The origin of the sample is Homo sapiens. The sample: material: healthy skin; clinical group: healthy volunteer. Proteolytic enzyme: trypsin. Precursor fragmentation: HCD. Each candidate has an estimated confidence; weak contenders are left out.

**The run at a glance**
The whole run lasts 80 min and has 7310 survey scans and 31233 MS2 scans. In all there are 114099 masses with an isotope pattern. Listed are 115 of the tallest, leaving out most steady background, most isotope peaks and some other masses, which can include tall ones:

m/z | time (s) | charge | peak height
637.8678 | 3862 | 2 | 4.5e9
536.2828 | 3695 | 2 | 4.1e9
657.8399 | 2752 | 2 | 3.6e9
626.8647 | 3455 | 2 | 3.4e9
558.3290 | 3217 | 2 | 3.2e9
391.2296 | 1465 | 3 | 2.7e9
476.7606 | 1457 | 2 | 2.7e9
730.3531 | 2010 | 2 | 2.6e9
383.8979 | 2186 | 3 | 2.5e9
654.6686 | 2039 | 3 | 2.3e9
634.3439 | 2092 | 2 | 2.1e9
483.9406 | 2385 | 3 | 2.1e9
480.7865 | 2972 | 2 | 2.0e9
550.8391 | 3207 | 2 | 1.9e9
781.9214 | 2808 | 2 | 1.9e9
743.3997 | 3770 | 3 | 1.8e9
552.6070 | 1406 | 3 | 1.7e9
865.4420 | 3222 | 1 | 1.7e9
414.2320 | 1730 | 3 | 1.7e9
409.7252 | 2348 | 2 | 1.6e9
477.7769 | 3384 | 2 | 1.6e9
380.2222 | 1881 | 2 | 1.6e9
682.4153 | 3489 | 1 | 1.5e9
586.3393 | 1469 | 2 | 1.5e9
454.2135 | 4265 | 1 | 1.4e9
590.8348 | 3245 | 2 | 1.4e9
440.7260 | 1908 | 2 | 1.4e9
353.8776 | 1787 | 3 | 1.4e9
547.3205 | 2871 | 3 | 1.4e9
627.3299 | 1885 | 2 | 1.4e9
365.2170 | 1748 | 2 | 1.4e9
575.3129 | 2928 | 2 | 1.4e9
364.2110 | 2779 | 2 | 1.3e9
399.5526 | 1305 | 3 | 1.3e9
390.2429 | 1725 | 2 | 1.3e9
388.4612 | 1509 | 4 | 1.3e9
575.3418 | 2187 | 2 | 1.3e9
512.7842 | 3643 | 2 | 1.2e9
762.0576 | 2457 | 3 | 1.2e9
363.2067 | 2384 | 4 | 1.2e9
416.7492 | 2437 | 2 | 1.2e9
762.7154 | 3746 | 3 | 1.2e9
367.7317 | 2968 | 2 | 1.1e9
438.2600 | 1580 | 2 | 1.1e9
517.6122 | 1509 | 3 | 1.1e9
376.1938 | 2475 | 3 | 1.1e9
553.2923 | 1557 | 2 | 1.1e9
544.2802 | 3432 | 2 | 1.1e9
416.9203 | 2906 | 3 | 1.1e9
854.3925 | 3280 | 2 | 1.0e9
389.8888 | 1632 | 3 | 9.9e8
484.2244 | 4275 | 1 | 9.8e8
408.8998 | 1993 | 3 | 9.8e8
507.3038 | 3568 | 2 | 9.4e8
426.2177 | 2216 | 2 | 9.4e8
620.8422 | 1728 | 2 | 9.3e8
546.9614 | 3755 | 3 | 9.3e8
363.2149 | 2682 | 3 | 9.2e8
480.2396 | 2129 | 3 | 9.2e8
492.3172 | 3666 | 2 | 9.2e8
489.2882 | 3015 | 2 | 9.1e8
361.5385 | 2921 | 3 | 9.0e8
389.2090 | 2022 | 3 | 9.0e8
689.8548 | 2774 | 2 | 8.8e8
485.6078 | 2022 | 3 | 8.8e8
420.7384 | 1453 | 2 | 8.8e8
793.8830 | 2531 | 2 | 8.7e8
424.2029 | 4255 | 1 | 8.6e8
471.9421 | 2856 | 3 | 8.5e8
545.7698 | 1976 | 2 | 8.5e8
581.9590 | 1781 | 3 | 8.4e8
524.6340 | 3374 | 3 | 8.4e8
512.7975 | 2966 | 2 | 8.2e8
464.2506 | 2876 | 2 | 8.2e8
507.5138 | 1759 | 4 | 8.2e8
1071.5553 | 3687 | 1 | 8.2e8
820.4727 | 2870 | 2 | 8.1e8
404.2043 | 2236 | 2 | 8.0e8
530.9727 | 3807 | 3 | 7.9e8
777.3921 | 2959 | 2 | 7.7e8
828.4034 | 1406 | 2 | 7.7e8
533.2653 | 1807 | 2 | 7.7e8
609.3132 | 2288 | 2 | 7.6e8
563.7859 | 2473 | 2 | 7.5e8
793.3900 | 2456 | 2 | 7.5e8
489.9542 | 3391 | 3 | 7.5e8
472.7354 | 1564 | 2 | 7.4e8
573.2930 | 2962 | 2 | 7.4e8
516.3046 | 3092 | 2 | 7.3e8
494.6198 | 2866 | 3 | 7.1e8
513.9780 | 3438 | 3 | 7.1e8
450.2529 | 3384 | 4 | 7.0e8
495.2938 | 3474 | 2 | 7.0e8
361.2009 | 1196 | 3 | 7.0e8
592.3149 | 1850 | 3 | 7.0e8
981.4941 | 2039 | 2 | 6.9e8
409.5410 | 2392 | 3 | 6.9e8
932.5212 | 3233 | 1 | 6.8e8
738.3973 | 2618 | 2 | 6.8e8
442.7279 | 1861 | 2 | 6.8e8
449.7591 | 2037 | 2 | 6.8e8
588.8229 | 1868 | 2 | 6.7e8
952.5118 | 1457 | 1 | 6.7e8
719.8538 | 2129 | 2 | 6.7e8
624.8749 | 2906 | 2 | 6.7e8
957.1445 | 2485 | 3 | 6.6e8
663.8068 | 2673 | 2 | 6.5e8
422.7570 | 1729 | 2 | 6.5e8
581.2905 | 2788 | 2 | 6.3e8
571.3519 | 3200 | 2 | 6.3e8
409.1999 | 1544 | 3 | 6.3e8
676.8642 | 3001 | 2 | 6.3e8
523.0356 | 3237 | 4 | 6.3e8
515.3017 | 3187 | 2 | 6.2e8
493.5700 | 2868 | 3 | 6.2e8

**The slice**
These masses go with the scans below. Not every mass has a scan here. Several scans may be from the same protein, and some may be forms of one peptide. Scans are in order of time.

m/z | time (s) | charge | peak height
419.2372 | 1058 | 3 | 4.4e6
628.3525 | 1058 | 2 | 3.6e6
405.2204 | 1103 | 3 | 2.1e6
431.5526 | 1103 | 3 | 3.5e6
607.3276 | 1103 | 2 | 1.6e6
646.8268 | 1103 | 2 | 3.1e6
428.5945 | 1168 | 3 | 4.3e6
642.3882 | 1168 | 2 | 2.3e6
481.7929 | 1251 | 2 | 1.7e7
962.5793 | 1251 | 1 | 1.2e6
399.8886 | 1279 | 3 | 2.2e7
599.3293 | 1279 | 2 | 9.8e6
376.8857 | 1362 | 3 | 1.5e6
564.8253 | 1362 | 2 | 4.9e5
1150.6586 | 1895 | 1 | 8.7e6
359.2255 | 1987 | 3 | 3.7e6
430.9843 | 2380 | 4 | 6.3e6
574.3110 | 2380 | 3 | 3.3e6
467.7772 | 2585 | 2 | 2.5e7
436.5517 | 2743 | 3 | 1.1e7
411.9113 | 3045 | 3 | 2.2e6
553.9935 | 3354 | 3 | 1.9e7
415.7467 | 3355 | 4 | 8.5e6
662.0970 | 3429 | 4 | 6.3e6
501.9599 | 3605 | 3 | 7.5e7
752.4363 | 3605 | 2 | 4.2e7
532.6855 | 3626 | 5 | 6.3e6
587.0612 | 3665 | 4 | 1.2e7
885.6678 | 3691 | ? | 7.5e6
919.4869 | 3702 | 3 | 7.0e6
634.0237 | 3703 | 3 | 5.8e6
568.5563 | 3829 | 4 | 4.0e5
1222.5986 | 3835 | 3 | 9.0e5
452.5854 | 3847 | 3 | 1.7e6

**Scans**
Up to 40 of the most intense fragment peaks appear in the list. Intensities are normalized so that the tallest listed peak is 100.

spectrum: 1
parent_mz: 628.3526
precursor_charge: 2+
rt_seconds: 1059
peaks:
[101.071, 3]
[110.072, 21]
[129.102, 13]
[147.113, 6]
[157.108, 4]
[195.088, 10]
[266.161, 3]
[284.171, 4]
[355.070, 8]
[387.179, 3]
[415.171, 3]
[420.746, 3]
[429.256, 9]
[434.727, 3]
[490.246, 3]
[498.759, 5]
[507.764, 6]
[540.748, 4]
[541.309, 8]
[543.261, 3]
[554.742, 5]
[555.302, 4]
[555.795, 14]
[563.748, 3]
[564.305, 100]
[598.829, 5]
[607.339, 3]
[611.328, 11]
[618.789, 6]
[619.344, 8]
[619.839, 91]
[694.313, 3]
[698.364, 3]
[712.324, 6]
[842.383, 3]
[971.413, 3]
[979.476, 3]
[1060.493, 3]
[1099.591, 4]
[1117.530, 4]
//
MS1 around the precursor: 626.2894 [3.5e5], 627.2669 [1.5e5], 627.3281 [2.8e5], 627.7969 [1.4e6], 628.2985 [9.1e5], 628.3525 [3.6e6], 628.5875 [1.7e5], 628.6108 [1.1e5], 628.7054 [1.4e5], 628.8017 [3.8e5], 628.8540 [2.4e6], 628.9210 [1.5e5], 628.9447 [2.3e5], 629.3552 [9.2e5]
Suggested sequence: RNNAQRQQIK
Reliability: 90%
Peak annotations: precursor-NH3++ = 619.839; y1-H2O+ = 129.102; precursor-H2O++ = 619.344; y1+ = 147.113; b8++ = 498.759; b9++ = 555.302; y9+ = 1099.591; b8-NH3++ = 490.246; b8-NH3+ = 979.476; b7++ = 434.727; immonium Q = 101.071

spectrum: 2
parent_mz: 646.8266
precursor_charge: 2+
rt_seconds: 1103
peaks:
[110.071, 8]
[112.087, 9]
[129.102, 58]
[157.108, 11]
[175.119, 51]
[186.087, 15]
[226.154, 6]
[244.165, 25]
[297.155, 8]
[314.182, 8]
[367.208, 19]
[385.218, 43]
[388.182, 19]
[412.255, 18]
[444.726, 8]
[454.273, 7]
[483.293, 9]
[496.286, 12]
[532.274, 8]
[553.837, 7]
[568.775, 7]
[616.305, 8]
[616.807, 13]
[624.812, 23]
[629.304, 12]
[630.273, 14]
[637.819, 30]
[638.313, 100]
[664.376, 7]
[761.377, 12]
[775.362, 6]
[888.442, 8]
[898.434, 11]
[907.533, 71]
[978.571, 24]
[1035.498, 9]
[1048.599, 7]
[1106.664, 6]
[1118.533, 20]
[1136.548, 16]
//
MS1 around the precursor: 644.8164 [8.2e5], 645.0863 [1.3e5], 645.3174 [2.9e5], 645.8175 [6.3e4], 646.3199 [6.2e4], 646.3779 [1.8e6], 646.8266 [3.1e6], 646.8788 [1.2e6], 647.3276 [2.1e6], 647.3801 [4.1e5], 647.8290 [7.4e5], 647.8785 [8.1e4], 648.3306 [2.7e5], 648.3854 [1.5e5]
Suggested sequence: RTHHDGAITER
Reliability: 99%
Peak annotations: precursor-NH3++ = 638.313; y1+ = 175.119; precursor-H2O++ = 637.819; b10+ = 1118.533; b7++ = 388.182; y10+ = 1136.548; b5-NH3+ = 630.273; y7+ = 761.377; y1-H2O+ = 157.108; y8+ = 898.434; y9+ = 1035.498; immonium R-NH3 = 112.087; b4+ = 532.274; immonium H = 110.071; b8++ = 444.726; b8+ = 888.442; y10++ = 568.775; b7+ = 775.362
Another precursor seems to contribute: GQKAPAQKAPAPK (2+, m/z 646.38): b2+ = 186.087; y2+ = 244.165; b3+ = 314.182; b4+ = 385.218; y4+ = 412.255; y5+ = 483.293; y9+ = 907.533; y10+ = 978.571; y11+ = 1106.664

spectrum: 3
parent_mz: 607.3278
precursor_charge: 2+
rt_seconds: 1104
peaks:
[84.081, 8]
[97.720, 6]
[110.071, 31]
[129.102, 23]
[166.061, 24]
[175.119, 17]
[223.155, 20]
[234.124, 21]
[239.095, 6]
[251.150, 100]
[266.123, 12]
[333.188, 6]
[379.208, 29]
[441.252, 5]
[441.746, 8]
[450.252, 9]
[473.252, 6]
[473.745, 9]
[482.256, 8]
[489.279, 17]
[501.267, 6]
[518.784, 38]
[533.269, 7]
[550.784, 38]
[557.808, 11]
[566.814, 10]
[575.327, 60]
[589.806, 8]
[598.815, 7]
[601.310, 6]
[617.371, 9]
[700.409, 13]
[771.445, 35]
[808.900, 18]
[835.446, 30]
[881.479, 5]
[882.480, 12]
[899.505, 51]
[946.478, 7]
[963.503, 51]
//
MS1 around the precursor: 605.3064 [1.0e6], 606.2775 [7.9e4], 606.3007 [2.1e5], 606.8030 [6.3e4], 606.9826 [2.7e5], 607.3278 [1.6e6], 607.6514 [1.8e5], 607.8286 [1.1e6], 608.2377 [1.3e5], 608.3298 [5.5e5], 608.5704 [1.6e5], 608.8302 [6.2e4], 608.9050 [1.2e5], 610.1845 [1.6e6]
Suggested sequence: LHQAM(ox)KGVGTR
Reliability: 99%
Peak annotations: b2+ = 251.150; precursor-CH4SO++ = 575.327; y9-CH4SO+ = 899.505; y9+ = 963.503; y10++ = 550.784; y10-CH4SO++ = 518.784; y8-CH4SO+ = 771.445; immonium H = 110.071; y8+ = 835.446; b3+ = 379.208; a2+ = 223.155; y5+ = 489.279; y1+ = 175.119; y7-CH4SO+ = 700.409; int. HQ = 266.123; y9-NH3++ = 473.745; y6+ = 617.371; immonium K-NH3 = 84.081; y9++ = 482.256; y9-NH3+ = 946.478; precursor-NH3++ = 598.815; y3+ = 333.188; y9-H2O++ = 473.252

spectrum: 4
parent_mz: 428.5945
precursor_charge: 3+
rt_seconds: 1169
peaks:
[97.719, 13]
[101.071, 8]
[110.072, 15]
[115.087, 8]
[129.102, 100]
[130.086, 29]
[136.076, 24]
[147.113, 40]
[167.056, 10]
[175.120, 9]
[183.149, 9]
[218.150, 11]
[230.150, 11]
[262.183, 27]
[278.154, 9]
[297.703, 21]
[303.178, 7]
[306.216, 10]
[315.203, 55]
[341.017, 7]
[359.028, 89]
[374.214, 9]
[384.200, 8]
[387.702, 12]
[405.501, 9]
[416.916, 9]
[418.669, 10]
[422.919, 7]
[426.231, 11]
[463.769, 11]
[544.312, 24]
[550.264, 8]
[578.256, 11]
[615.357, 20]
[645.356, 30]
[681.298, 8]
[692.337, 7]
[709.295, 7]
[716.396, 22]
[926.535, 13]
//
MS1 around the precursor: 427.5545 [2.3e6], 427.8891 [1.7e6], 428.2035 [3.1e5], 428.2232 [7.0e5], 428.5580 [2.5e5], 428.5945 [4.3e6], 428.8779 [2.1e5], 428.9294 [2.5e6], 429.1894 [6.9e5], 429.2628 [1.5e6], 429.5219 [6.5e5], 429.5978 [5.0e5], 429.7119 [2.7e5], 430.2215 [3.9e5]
Suggested sequence: KTKPLATTQPAK
Reliability: 99%
Peak annotations: y1-H2O+ = 129.102; y3+ = 315.203; y1+ = 147.113; y6+ = 645.356; y1-NH3+ = 130.086; y5+ = 544.312; y7+ = 716.396; y9+ = 926.535; y2+ = 218.150; y9++ = 463.769; b2+ = 230.150; y4-NH3+ = 426.231; immonium Q = 101.071; precursor-NH3+++ = 422.919

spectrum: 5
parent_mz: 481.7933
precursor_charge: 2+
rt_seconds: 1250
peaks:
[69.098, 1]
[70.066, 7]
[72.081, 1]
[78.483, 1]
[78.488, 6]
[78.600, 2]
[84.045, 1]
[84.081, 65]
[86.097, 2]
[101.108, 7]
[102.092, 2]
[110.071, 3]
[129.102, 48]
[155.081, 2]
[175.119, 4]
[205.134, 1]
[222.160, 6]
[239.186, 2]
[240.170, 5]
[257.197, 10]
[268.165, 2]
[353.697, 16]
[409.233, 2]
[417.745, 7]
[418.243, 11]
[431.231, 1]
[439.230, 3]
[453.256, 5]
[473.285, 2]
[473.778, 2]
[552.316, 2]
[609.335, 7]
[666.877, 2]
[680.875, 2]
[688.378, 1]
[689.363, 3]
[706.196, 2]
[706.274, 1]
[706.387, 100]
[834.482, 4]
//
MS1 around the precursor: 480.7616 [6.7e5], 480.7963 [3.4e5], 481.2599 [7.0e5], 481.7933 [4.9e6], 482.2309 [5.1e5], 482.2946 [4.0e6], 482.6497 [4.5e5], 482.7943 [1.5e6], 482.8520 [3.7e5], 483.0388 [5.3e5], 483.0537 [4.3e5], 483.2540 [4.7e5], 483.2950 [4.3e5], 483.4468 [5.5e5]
Suggested sequence: KKPGIYTR
Reliability: 99%
Peak annotations: y6+ = 706.387; immonium K-NH3 = 84.081; y6++ = 353.697; b2+ = 257.197; immonium P = 70.066; y5+ = 609.335; a1+ = 101.108; y7++ = 417.745; b2-NH3+ = 240.170; y1+ = 175.119; y7+ = 834.482; y3+ = 439.230; y6-NH3+ = 689.363; int. PG = 155.081; b2-H2O+ = 239.186; y7-NH3++ = 409.233; int. PGI = 268.165; immonium L/I = 86.097; y4+ = 552.316; int. PGIY = 431.231; y6-H2O+ = 688.378

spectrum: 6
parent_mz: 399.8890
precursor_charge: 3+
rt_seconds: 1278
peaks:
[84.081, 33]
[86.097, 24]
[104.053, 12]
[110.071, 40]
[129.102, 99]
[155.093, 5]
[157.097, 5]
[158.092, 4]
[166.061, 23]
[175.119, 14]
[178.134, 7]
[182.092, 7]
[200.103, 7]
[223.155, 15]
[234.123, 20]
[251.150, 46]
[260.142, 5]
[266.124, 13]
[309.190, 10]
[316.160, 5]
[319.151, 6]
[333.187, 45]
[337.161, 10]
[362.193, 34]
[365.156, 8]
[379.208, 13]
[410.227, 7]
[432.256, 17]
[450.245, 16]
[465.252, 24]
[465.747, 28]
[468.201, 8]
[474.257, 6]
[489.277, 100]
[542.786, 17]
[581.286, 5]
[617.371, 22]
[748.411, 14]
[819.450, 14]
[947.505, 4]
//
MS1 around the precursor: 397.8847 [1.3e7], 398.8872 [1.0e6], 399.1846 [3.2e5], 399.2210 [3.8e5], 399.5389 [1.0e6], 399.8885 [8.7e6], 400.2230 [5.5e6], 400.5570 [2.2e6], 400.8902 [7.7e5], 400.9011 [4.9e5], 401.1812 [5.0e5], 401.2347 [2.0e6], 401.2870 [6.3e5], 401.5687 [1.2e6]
Against scan 3, this peptide measures about 16.00 Da lighter. Shared peaks include that scan's b2+, b3+, y1+, y3+, y5+ and y6+. Moved by the same mass, divided by the ion's charge: scan 3's y8+ to 819.450, y9+ to 947.505, y9++ to 474.257, y10++ to 542.786.
Suggested sequence: LHQAMKGVGTR
Reliability: 99%
Peak annotations: y5+ = 489.277; int. GV-CO = 129.102; b2+ = 251.150; y3+ = 333.187; immonium H = 110.071; y10+++ = 362.193; immonium K-NH3 = 84.081; y9-NH3++ = 465.747; y9-H2O++ = 465.252; immonium L/I = 86.097; y6+ = 617.371; y10++ = 542.786; y4+ = 432.256; b4+ = 450.245; a2+ = 223.155; y8+ = 819.450; y1+ = 175.119; y7+ = 748.411; int. HQ = 266.124; b3+ = 379.208; immonium M = 104.053; y6++ = 309.190; int. HQA = 337.161; int. HQAM = 468.201; y8++ = 410.227; int. QA = 200.103; y9++ = 474.257; b5+ = 581.286; y3-NH3+ = 316.160; int. GV = 157.097; int. MK = 260.142; y9+ = 947.505; y1-NH3+ = 158.092

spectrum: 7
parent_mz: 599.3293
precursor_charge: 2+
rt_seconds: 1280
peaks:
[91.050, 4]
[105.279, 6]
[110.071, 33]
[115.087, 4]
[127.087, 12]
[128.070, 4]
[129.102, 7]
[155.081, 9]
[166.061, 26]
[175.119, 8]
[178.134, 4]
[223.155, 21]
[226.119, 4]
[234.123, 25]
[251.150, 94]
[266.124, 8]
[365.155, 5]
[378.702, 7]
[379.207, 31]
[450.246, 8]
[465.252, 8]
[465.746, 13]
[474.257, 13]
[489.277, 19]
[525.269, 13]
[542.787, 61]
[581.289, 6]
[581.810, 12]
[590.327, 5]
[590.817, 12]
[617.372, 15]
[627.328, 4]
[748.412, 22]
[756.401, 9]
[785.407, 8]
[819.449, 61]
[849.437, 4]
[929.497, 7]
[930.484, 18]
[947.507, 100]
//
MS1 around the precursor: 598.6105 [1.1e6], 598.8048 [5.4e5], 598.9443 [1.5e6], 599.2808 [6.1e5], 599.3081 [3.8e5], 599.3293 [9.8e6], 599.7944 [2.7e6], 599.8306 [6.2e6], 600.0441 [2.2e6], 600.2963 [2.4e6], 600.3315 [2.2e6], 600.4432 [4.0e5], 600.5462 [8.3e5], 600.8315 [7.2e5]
Same neutral mass as scan 6, at another charge and at about the same time. Recurring here: scan 6's y1+, y5+, y6+, y7+, y8+, y9+, y9++ and y10++.
Suggested sequence: LHQAMKGVGTR
Reliability: 99%
Peak annotations: y9+ = 947.507; b2+ = 251.150; y10++ = 542.787; y8+ = 819.449; immonium H = 110.071; b3+ = 379.207; y7+ = 748.412; a2+ = 223.155; y5+ = 489.277; y9-NH3+ = 930.484; y6+ = 617.372; y9-NH3++ = 465.746; y9++ = 474.257; precursor-NH3++ = 590.817; y1+ = 175.119; y9-H2O++ = 465.252; int. HQ = 266.124; b4+ = 450.246; y9-H2O+ = 929.497; b5+ = 581.289; precursor-H2O++ = 590.327

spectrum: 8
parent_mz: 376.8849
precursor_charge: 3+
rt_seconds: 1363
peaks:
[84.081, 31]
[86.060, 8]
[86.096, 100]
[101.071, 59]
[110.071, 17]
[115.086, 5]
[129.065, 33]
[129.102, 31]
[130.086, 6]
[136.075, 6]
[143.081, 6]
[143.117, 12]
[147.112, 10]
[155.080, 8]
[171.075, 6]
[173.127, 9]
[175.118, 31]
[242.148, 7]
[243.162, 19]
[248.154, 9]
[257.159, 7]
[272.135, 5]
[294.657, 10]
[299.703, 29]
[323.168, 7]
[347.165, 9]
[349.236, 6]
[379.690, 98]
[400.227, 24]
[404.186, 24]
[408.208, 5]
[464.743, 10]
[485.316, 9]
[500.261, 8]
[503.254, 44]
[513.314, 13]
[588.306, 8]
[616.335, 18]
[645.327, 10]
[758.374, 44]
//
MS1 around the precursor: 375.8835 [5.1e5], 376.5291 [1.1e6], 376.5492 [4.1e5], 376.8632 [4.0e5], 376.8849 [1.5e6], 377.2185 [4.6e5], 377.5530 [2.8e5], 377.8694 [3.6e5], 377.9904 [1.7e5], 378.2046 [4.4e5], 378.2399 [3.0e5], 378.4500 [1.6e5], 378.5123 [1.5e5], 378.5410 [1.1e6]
Suggested sequence: RDKIIVNDR
Reliability: 90%
Peak annotations: immonium L/I = 86.096; y4+ = 503.254; y1+ = 175.118; immonium K-NH3 = 84.081; b3+ = 400.227; y3+ = 404.186; y5+ = 616.335; b4+ = 513.314; a4+ = 485.316; b4-H2O++ = 248.154; b4++ = 257.159; b2+ = 272.135

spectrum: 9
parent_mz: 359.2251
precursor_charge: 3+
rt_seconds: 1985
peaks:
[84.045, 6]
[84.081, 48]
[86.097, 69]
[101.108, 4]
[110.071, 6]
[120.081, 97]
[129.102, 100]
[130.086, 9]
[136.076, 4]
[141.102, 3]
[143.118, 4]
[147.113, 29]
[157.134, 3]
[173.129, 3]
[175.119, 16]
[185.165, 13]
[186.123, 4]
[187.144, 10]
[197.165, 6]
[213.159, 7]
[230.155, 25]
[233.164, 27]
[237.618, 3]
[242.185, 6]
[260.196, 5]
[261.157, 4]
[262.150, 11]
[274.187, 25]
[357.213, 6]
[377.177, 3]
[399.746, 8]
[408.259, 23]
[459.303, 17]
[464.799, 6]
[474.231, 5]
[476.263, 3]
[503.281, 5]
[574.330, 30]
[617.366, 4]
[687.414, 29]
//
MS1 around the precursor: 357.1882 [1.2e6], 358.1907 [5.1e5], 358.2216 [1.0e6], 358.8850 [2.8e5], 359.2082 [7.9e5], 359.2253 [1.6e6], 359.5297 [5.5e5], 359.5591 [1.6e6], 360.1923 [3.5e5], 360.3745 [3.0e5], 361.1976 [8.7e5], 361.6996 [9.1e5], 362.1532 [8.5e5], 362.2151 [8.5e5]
Suggested sequence: FIKIDGKVR
Reliability: 75%
Alternative assignments: FLKIDGKVR (confidence 20%)
Mass alone cannot separate the I and L versions.
Peak annotations (best match): immonium F = 120.081; immonium L/I = 86.097; immonium K-NH3 = 84.081; y5+ = 574.330; y6+ = 687.414; a2+ = 233.164; y2+ = 274.187; y4++ = 230.155; y7++ = 408.259; y4+ = 459.303; y1+ = 175.119; y7-NH3++ = 399.746; y8++ = 464.799; int. KID = 357.213; int. IK = 242.185; b2+ = 261.157; b5+ = 617.366; b3-H2O++ = 186.123; immonium K = 101.108

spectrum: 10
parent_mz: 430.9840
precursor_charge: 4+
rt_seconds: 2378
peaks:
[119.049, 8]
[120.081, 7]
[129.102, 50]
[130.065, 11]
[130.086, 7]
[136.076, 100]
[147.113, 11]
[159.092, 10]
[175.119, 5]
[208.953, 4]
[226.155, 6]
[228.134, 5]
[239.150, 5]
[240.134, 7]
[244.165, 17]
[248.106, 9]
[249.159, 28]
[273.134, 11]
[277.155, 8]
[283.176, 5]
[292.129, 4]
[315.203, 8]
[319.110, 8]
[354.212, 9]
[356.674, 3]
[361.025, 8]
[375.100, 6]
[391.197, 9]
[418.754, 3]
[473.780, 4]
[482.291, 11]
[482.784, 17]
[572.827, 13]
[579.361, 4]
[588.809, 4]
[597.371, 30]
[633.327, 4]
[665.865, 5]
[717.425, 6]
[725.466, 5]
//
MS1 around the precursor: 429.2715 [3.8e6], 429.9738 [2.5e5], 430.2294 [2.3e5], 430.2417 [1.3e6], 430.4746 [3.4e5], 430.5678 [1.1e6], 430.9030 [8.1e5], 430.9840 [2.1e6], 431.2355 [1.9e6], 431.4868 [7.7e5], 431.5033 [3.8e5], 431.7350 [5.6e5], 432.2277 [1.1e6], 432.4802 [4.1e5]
Suggested sequence: YLNWYQQKPGKAPK
Reliability: 99%
Peak annotations: immonium Y = 136.076; y1-H2O+ = 129.102; y6+ = 597.371; a2+ = 249.159; y2+ = 244.165; y9-NH3++ = 482.784; y10++ = 572.827; y1+ = 147.113; immonium W = 159.092; int. QKP = 354.212; b3+ = 391.197; b2+ = 277.155; y3+ = 315.203; y1-NH3+ = 130.086; y2-H2O+ = 226.155; int. KPG = 283.176; y11++ = 665.865; y7+ = 725.466; int. LN = 228.134; int. YQ = 292.129; y8-NH3++ = 418.754

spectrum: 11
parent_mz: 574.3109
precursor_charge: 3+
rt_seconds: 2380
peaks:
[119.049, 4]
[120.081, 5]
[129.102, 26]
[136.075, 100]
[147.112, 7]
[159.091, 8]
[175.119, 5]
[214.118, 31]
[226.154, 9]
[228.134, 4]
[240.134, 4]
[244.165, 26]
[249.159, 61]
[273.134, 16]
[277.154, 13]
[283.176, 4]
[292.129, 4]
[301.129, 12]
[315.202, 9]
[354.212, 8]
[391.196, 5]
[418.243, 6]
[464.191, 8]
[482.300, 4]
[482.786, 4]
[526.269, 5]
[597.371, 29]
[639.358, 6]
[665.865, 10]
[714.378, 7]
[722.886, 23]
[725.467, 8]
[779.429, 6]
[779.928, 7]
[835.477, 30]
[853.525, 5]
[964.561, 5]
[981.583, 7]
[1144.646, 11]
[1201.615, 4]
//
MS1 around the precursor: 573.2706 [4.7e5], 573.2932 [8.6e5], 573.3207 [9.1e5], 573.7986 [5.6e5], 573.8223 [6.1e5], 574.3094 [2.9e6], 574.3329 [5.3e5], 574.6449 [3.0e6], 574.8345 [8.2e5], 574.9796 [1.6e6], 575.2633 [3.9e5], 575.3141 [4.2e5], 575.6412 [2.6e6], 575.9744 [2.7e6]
The same neutral mass as scan 10, in a different charge state and at about the same time. Shared peaks include scan 10's b2+, b3+, y1+, y2+, y3+, y6+, y7+ and y11++.
Suggested sequence: YLNWYQQKPGKAPK
Reliability: 99%
Peak annotations: immonium Y = 136.075; a2+ = 249.159; y6+ = 597.371; y2+ = 244.165; y1-H2O+ = 129.102; y12++ = 722.886; int. NW-CO = 273.134; b2+ = 277.154; int. NW = 301.129; y10+ = 1144.646; y11++ = 665.865; y3+ = 315.202; y2-H2O+ = 226.154; immonium W = 159.091; int. NWY = 464.191; y7+ = 725.467; int. QKP = 354.212; y9+ = 981.583; y12-NH3++ = 714.378; y1+ = 147.112; y13++ isotope = 779.928; y13++ = 779.429; b3+ = 391.196; y8+ = 853.525; y9-NH3+ = 964.561; y9-NH3++ = 482.786; int. LN = 228.134; int. YQ = 292.129; int. KPG = 283.176

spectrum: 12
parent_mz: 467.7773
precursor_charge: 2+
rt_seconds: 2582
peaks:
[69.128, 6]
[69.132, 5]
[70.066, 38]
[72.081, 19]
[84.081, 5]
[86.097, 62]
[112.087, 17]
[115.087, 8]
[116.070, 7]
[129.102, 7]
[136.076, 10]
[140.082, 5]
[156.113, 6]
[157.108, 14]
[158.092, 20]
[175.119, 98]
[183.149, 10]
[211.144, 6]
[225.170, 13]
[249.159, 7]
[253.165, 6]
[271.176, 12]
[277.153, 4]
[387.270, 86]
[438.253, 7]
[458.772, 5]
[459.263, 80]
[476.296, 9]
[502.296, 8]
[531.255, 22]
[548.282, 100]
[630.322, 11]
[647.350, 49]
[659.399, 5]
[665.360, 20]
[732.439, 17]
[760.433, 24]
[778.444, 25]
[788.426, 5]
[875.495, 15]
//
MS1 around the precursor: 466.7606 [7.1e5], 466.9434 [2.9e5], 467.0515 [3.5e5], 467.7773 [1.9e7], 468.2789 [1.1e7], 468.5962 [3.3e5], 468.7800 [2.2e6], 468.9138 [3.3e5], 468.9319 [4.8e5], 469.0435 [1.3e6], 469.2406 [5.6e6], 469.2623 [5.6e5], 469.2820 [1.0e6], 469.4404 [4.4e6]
Suggested sequence: RLYDVLR
Reliability: 99%
Peak annotations: b4+ = 548.282; y1+ = 175.119; y3+ = 387.270; precursor-NH3++ = 459.263; immonium L/I = 86.097; b5+ = 647.350; y6+ = 778.444; b6+ = 760.433; b4-NH3+ = 531.255; y1-NH3+ = 158.092; y5+ = 665.360; immonium V = 72.081; a6+ = 732.439; immonium R-NH3 = 112.087; y1-H2O+ = 157.108; y2-NH3+ = 271.176; b5-NH3+ = 630.322; immonium Y = 136.076; y4+ = 502.296; int. LY-CO = 249.159; b2-NH3+ = 253.165; precursor-H2O++ = 458.772; int. LY = 277.153

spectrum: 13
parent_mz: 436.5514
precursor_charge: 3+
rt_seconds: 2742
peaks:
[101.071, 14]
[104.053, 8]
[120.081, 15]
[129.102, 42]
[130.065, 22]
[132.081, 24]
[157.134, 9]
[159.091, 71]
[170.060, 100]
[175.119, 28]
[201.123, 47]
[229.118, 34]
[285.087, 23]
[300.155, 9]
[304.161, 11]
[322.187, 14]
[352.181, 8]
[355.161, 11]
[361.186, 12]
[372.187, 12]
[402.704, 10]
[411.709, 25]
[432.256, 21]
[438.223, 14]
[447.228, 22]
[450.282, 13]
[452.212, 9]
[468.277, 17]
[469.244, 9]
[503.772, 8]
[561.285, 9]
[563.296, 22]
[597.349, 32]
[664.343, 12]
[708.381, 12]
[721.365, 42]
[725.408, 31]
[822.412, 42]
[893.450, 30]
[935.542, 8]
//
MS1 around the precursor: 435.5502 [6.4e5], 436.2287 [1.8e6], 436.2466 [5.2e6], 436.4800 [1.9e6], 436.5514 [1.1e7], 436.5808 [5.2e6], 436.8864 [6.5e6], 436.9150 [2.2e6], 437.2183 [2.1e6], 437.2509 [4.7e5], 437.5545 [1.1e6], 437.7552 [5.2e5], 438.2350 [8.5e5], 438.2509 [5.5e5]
Suggested sequence: WDLATGTMKER
Reliability: 99%
Peak annotations: immonium W = 159.091; int. DL-CO = 201.123; y6+ = 721.365; y7+ = 822.412; int. DL = 229.118; y8+ = 893.450; y1+ = 175.119; y7++ = 411.709; y8++ = 447.228; y4+ = 563.296; y3+ = 432.256; y8-H2O++ = 438.223; y5+ = 664.343; y6++ = 361.186; y2+ = 304.161; y7-H2O++ = 402.704; y10++ = 561.285; int. DLA = 300.155; y9++ = 503.772; y6-H2O++ = 352.181; immonium M = 104.053

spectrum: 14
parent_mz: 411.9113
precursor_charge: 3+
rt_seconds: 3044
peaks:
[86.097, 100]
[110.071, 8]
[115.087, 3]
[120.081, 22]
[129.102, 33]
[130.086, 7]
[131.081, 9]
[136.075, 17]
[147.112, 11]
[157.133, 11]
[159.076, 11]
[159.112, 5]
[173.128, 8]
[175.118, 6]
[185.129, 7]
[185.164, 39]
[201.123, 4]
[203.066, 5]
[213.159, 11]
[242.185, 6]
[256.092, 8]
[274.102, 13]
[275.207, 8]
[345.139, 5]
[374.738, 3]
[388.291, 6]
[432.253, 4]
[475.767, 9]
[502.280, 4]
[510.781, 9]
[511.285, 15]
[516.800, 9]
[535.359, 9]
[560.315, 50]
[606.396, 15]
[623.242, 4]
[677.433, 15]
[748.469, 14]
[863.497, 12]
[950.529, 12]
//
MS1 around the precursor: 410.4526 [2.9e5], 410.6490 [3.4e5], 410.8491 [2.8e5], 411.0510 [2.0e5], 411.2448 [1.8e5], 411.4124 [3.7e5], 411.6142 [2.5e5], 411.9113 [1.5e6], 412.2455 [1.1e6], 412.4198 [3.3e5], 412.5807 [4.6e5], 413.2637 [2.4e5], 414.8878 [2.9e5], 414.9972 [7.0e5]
Suggested sequence: VLASDAAAFLKK
Reliability: 99%
Peak annotations: immonium L/I = 86.097; a2+ = 185.164; y1-H2O+ = 129.102; immonium F = 120.081; y6+ = 677.433; y10++ = 511.285; y5+ = 606.396; y7+ = 748.469; int. ASD = 274.102; y8+ = 863.497; y9+ = 950.529; y1+ = 147.112; b2+ = 213.159; int. LA-CO = 157.133; int. AS = 159.076; int. AS-CO = 131.081; y9++ = 475.767; y4+ = 535.359; y2+ = 275.207; int. ASD-H2O = 256.092; int. LA = 185.129; y1-NH3+ = 130.086; y3+ = 388.291; int. LK = 242.185; int. SD = 203.066; int. ASDA = 345.139; y8++ = 432.253; y10-H2O++ = 502.280; y7++ = 374.738

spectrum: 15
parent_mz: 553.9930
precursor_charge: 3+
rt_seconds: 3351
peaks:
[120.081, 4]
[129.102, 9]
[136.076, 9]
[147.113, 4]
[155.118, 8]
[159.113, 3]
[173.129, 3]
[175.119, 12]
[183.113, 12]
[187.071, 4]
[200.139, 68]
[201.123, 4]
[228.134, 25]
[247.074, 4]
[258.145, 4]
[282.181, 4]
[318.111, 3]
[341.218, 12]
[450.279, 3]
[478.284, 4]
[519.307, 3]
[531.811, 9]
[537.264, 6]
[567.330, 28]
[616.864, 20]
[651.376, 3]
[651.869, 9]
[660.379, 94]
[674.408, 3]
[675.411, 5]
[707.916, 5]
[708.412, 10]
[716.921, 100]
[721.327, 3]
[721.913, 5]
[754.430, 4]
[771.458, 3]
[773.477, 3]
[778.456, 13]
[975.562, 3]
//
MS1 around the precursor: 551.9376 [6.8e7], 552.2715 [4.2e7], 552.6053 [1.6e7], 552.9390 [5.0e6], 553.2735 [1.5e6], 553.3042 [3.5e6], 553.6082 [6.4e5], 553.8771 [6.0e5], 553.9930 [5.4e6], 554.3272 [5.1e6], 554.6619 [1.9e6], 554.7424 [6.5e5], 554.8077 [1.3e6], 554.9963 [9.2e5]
Suggested sequence: NLLSVAYKNVVGARR
Reliability: 99%
Peak annotations: y13++ = 716.921; y12++ = 660.379; a2+ = 200.139; y10++ = 567.330; b2+ = 228.134; y11++ = 616.864; y1+ = 175.119; b3+ = 341.218; int. LS-H2O = 183.113; y13-NH3++ = 708.412; immonium Y = 136.076; y9++ = 531.811; y12-NH3++ = 651.869; y13-H2O++ = 707.916; int. LS = 201.123; y13+++ = 478.284; int. SVA = 258.145; y7-NH3+ = 754.430; y8++ = 450.279; y12-H2O++ = 651.376; y7+ = 771.458; int. LS-CO = 173.129

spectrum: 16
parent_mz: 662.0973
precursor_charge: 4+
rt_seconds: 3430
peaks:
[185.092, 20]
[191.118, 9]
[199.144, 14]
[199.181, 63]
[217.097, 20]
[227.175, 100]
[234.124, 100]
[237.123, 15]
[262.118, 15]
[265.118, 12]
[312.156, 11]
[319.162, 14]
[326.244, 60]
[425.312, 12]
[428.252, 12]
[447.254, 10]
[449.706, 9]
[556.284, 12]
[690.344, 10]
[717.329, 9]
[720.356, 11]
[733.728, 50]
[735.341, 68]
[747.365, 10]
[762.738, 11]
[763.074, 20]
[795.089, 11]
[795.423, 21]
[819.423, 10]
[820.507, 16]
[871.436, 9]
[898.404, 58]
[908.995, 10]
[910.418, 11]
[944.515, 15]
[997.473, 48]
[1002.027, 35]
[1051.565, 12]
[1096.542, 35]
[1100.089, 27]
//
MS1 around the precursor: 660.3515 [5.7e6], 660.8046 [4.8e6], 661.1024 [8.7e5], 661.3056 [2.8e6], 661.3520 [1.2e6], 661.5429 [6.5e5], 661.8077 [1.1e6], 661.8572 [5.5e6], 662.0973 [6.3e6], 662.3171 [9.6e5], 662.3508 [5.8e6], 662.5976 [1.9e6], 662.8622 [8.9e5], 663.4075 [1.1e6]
Suggested sequence: NFPSPVDAAFRQGHNSVFLIKGDK picked at isotope +1
Reliability: 90%
Peak annotations: a2+ = 234.124; y20+++ = 733.728; y18++ = 1002.027; y20++ = 1100.089; b22+++ isotope = 795.423; y21+++ isotope = 763.074; y17++ = 944.515; b2+ = 262.118; y3+ = 319.162; y19++ = 1051.565; b22+++ = 795.089; y21+++ = 762.738; int. PVD = 312.156; y4+ = 447.254; y16++ = 908.995

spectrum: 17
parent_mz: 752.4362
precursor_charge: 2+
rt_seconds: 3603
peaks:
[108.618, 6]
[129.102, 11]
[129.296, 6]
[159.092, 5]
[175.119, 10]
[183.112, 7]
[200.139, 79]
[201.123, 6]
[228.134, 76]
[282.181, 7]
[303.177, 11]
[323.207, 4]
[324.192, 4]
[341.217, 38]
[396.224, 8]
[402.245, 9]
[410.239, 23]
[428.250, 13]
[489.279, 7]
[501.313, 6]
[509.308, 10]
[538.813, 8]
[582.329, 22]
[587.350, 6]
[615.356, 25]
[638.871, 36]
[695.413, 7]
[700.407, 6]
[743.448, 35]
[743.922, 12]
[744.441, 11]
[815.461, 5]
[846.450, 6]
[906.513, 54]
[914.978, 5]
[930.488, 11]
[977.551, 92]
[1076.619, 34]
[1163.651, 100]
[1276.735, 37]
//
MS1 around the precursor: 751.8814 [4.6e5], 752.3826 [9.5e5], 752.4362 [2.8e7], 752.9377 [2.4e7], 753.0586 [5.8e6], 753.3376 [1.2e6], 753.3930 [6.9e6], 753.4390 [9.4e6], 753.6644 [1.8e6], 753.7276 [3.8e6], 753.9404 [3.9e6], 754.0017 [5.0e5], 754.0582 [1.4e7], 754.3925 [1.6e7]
Relative to scan 15, this peptide measures about 156.10 Da lighter. The peaks in common include that scan's b2+, b3+ and y1+. Moved by the same mass, divided by the ion's charge: scan 15's y7+ to 615.356 (y6+ here), y10++ to 489.279 (y9++ here), y11++ to 538.813 (y10++ here), y12++ to 582.329 (y11++ here), y13++ to 638.871 (y12++ here).
Suggested sequence: NLLSVAYKNVVGAR
Reliability: 99%
Peak annotations: y11+ = 1163.651; y9+ = 977.551; a2+ = 200.139; b2+ = 228.134; y8+ = 906.513; b3+ = 341.217; y12+ = 1276.735; y12++ = 638.871; y7+ = 743.448; y10+ = 1076.619; y6+ = 615.356; b4-H2O+ = 410.239; y11++ = 582.329; b4+ = 428.250; precursor-NH3++ = 743.922; y3+ = 303.177; b5-H2O+ = 509.308; y1+ = 175.119; y4+ = 402.245; y10++ = 538.813; int. LS-H2O = 183.112; y13++ = 695.413; y9++ = 489.279; int. LS = 201.123; y5+ = 501.313; b3-H2O+ = 323.207; b3-NH3+ = 324.192

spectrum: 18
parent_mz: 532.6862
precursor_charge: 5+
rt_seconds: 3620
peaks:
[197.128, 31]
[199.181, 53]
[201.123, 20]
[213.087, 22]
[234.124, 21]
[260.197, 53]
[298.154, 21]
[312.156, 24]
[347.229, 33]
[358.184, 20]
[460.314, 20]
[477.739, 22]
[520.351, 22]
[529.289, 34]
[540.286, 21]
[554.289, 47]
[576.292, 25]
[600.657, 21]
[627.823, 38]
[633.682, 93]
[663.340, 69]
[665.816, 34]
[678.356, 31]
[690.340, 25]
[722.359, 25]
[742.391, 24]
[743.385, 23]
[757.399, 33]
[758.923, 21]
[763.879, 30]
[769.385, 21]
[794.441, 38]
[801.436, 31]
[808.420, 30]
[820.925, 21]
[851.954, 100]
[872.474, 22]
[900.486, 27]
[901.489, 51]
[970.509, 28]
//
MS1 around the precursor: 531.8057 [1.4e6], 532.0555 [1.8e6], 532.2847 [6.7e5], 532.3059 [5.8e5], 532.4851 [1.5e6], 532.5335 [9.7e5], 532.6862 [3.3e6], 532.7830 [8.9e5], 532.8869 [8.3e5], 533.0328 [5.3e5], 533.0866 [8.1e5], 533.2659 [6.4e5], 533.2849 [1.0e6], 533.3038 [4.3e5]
Suggested sequence: WKNFPSPVDAAFRQGHNSVFLIK picked at isotope +1
Reliability: 90%
Peak annotations: y15++ = 851.954; y17+++ = 633.682; y2+ = 260.197; y16++ = 901.489; y14++ = 794.441; b4+ = 576.292; int. PVD = 312.156; y4+ = 520.351; y13++ = 758.923; b2-NH3+ = 298.154

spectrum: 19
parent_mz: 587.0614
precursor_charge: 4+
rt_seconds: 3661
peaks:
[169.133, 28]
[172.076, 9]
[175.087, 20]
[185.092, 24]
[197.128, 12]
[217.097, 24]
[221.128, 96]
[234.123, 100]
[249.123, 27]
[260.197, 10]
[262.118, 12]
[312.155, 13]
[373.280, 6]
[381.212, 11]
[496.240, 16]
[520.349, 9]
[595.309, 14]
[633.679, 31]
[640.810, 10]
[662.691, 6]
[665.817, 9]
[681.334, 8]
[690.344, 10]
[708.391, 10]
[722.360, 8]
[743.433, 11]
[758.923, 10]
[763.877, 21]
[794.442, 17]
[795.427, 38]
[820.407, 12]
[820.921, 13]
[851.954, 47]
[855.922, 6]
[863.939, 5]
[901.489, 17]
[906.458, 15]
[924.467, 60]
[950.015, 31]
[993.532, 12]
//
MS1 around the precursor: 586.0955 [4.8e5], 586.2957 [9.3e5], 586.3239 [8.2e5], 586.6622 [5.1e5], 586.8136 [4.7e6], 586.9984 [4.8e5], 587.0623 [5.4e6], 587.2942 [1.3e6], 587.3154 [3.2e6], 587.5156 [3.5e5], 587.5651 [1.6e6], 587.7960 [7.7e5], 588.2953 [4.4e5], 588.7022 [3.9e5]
Suggested sequence: NFPSPVDAAFRQGHNSVFLIK picked at isotope +1
Reliability: 99%
Peak annotations: a2+ = 234.123; y15++ = 851.954; y17+++ = 633.679; y17++ = 950.015; y16++ = 901.489; y14++ = 794.442; int. PSPVD = 496.240; int. PVD = 312.155; b2+ = 262.118; y18++ = 993.532; int. PSPV = 381.212; y13++ = 758.923; y2+ = 260.197; y4+ = 520.349; y18+++ = 662.691; y3+ = 373.280

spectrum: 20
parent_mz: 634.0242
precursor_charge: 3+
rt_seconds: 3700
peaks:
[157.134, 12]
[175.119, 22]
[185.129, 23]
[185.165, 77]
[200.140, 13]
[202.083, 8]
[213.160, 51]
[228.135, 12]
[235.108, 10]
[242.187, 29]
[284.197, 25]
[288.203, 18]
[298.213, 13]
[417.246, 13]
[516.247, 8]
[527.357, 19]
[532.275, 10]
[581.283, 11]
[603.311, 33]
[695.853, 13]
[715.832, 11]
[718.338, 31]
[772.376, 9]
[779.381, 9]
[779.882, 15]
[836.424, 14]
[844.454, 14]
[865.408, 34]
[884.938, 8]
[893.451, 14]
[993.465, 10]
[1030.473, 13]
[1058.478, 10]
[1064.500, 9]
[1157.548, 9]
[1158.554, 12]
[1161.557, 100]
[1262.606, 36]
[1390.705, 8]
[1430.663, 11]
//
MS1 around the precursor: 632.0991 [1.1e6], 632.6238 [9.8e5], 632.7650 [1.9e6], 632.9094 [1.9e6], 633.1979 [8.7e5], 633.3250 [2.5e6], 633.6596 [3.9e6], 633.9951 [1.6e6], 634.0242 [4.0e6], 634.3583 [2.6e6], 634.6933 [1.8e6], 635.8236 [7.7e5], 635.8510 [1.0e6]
Suggested sequence: VLALLKTPAQFDADELR
Reliability: 99%
Peak annotations: y10+ = 1161.557; a2+ = 185.165; b2+ = 213.160; y11+ = 1262.606; y7+ = 865.408; y5+ = 603.311; y6+ = 718.338; int. LK = 242.187; b3+ = 284.197; int. LA = 185.129; y1+ = 175.119; y2+ = 288.203; y15++ = 844.454; y3+ = 417.246; int. LAL = 298.213; y12++ = 695.853; int. LA-CO = 157.134; y10++ = 581.283; y4+ = 532.275; y8+ = 993.465; y9+ = 1064.500; y12+ = 1390.705

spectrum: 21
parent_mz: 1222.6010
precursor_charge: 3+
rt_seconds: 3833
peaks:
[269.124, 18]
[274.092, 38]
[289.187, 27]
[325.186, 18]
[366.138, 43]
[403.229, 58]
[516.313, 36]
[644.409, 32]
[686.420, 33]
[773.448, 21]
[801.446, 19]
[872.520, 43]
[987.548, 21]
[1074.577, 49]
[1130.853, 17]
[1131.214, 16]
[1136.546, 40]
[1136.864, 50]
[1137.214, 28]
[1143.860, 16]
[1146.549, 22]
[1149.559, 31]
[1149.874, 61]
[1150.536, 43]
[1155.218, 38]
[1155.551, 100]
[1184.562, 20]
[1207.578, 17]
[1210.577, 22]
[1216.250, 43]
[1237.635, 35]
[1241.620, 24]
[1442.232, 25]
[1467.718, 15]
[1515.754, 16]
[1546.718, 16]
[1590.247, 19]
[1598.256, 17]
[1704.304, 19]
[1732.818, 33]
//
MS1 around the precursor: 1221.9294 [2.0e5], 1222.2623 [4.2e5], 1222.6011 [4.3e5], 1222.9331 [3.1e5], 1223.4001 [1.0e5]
Suggested sequence: SLGPNSCSANGPGLYLIHGPNLYCYSDVEKLNAAK
Reliability: 90%
Peak annotations: y4+ = 403.229; y10+ = 1074.577; y8+ = 872.520; y5+ = 516.313; y11+ = 1237.635; y6+ = 644.409; y3+ = 289.187; y9+ = 987.548; y7+ = 773.448; int. GPN = 269.124; int. PNL = 325.186

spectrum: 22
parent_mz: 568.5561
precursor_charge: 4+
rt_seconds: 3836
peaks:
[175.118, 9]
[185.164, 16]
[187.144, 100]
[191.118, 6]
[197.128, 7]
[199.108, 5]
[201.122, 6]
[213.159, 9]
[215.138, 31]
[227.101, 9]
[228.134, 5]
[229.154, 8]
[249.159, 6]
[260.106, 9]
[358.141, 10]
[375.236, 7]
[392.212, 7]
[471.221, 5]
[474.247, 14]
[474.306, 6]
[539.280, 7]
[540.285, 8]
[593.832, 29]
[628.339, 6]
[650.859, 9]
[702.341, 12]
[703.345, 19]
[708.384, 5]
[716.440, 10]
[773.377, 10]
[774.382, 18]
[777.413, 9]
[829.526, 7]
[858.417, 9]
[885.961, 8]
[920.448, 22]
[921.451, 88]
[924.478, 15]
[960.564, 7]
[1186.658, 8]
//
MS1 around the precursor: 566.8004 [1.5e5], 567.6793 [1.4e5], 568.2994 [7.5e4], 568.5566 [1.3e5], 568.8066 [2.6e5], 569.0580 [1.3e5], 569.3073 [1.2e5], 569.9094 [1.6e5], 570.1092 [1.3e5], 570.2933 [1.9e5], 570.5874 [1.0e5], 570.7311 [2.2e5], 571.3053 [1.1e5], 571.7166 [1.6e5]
Suggested sequence: MQLKPMEINPEMLNKVLSR
Reliability: 99%
Peak annotations: y10++ = 593.832; y6+ = 716.440; int. PME = 358.141; b2+ = 260.106; b7+ = 858.417; y1+ = 175.118; y11++ = 650.859; y15++ = 885.961; y10+ = 1186.658; y8+ = 960.564; y3+ = 375.236; y7+ = 829.526; y4+ = 474.306

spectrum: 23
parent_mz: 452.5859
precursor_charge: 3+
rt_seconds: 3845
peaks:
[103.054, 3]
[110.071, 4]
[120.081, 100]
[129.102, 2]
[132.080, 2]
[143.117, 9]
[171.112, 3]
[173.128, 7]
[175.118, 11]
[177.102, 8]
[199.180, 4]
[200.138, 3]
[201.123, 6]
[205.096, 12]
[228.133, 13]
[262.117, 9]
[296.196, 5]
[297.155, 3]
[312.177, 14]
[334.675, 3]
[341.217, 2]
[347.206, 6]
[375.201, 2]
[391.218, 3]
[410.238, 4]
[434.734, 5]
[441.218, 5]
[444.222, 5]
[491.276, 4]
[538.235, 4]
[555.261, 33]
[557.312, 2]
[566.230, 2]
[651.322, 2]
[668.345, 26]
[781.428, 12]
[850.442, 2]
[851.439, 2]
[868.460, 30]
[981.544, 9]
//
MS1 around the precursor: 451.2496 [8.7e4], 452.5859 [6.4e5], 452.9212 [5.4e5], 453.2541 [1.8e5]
Suggested sequence: FGGILSLINEHR
Reliability: 99%
Peak annotations: immonium F = 120.081; y4+ = 555.261; y7+ = 868.460; y5+ = 668.345; y2+ = 312.177; int. IN = 228.133; y6+ = 781.428; b2+ = 205.096; y1+ = 175.118; int. GI-CO = 143.117; y8+ = 981.544; b3+ = 262.117; a2+ = 177.102; int. LS-CO = 173.128; a4+ = 347.206; int. LS = 201.123; y7++ = 434.734; y3+ = 441.218; y8++ = 491.276; immonium H = 110.071; y4-NH3+ = 538.235; int. GI = 171.112; int. IN-CO = 200.138; y5++ = 334.675; y6++ = 391.218; y5-NH3+ = 651.322; int. LIN = 341.217; b4+ = 375.201; y7-NH3+ = 851.439; y7-H2O+ = 850.442

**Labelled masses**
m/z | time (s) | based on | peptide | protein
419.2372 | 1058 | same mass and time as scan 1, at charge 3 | RNNAQRQQIK | ANXA1
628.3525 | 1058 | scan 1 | RNNAQRQQIK | ANXA1
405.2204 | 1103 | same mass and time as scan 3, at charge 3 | LHQAM(ox)KGVGTR | ANXA1
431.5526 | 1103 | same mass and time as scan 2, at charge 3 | RTHHDGAITER | CFD
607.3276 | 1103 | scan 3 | LHQAM(ox)KGVGTR | ANXA1
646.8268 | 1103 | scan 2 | RTHHDGAITER | CFD
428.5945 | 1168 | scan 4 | KTKPLATTQPAK | MAP4
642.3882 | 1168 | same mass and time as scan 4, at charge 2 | KTKPLATTQPAK | MAP4
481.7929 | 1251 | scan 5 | KKPGIYTR | CFD
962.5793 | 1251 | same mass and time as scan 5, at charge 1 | KKPGIYTR | CFD
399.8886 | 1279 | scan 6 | LHQAMKGVGTR | ANXA1
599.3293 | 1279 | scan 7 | LHQAMKGVGTR | ANXA1
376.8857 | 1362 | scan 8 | RDKIIVNDR | RTCB
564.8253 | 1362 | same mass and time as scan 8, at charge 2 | RDKIIVNDR | RTCB
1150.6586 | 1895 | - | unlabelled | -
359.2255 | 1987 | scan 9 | FIKIDGKVR (I or L uncertain) | RPS4X (or a close relative)
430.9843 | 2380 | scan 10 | YLNWYQQKPGKAPK | IGKV1-39 (or a close relative)
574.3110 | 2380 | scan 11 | YLNWYQQKPGKAPK | IGKV1-39 (or a close relative)
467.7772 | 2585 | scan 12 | RLYDVLR | CFD
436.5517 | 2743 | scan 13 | WDLATGTMKER | HPX
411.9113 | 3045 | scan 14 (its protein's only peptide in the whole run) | VLASDAAAFLKK | EPS15 (rests on one peptide)
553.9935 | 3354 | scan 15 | NLLSVAYKNVVGARR | YWHAZ (or a close relative)
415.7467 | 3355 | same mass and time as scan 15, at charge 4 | NLLSVAYKNVVGARR | YWHAZ (or a close relative)
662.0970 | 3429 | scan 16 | NFPSPVDAAFRQGHNSVFLIKGDK picked at isotope +1 | HPX
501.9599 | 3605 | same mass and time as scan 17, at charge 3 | NLLSVAYKNVVGAR | YWHAZ (or a close relative)
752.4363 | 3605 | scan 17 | NLLSVAYKNVVGAR | YWHAZ (or a close relative)
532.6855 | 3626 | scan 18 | WKNFPSPVDAAFRQGHNSVFLIK picked at isotope +1 | HPX
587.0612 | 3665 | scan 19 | NFPSPVDAAFRQGHNSVFLIK picked at isotope +1 | HPX
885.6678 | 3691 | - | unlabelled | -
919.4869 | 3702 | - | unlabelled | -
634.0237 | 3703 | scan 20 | VLALLKTPAQFDADELR | ANXA1
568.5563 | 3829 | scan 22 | MQLKPMEINPEMLNKVLSR | UCHL1
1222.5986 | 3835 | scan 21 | SLGPNSCSANGPGLYLIHGPNLYCYSDVEKLNAAK | HPX
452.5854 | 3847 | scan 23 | FGGILSLINEHR | TPP1

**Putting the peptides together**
- Scans 1, 3, 6, 7 and 20: 3 peptides of Annexin A1 (ANXA1, P04083). These scans cover residues 72-81, 108-124 and 282-292 of its 346 residues.
- Scans 2, 5 and 12: 3 peptides of Complement factor D (CFD, P00746). These scans cover residues 93-99, 182-192 and 233-240 of its 253 residues.
- Scans 13, 16, 18, 19 and 21: 5 peptides of Hemopexin (HPX, P02790). These scans cover residues 90-115, 170-180 and 412-446 of its 462 residues.
- Scans 15 and 17: 2 peptides of 14-3-3 protein zeta/delta (YWHAZ, P63104). These scans cover residues 42-56 of its 245 residues. Each could also come from a close relative.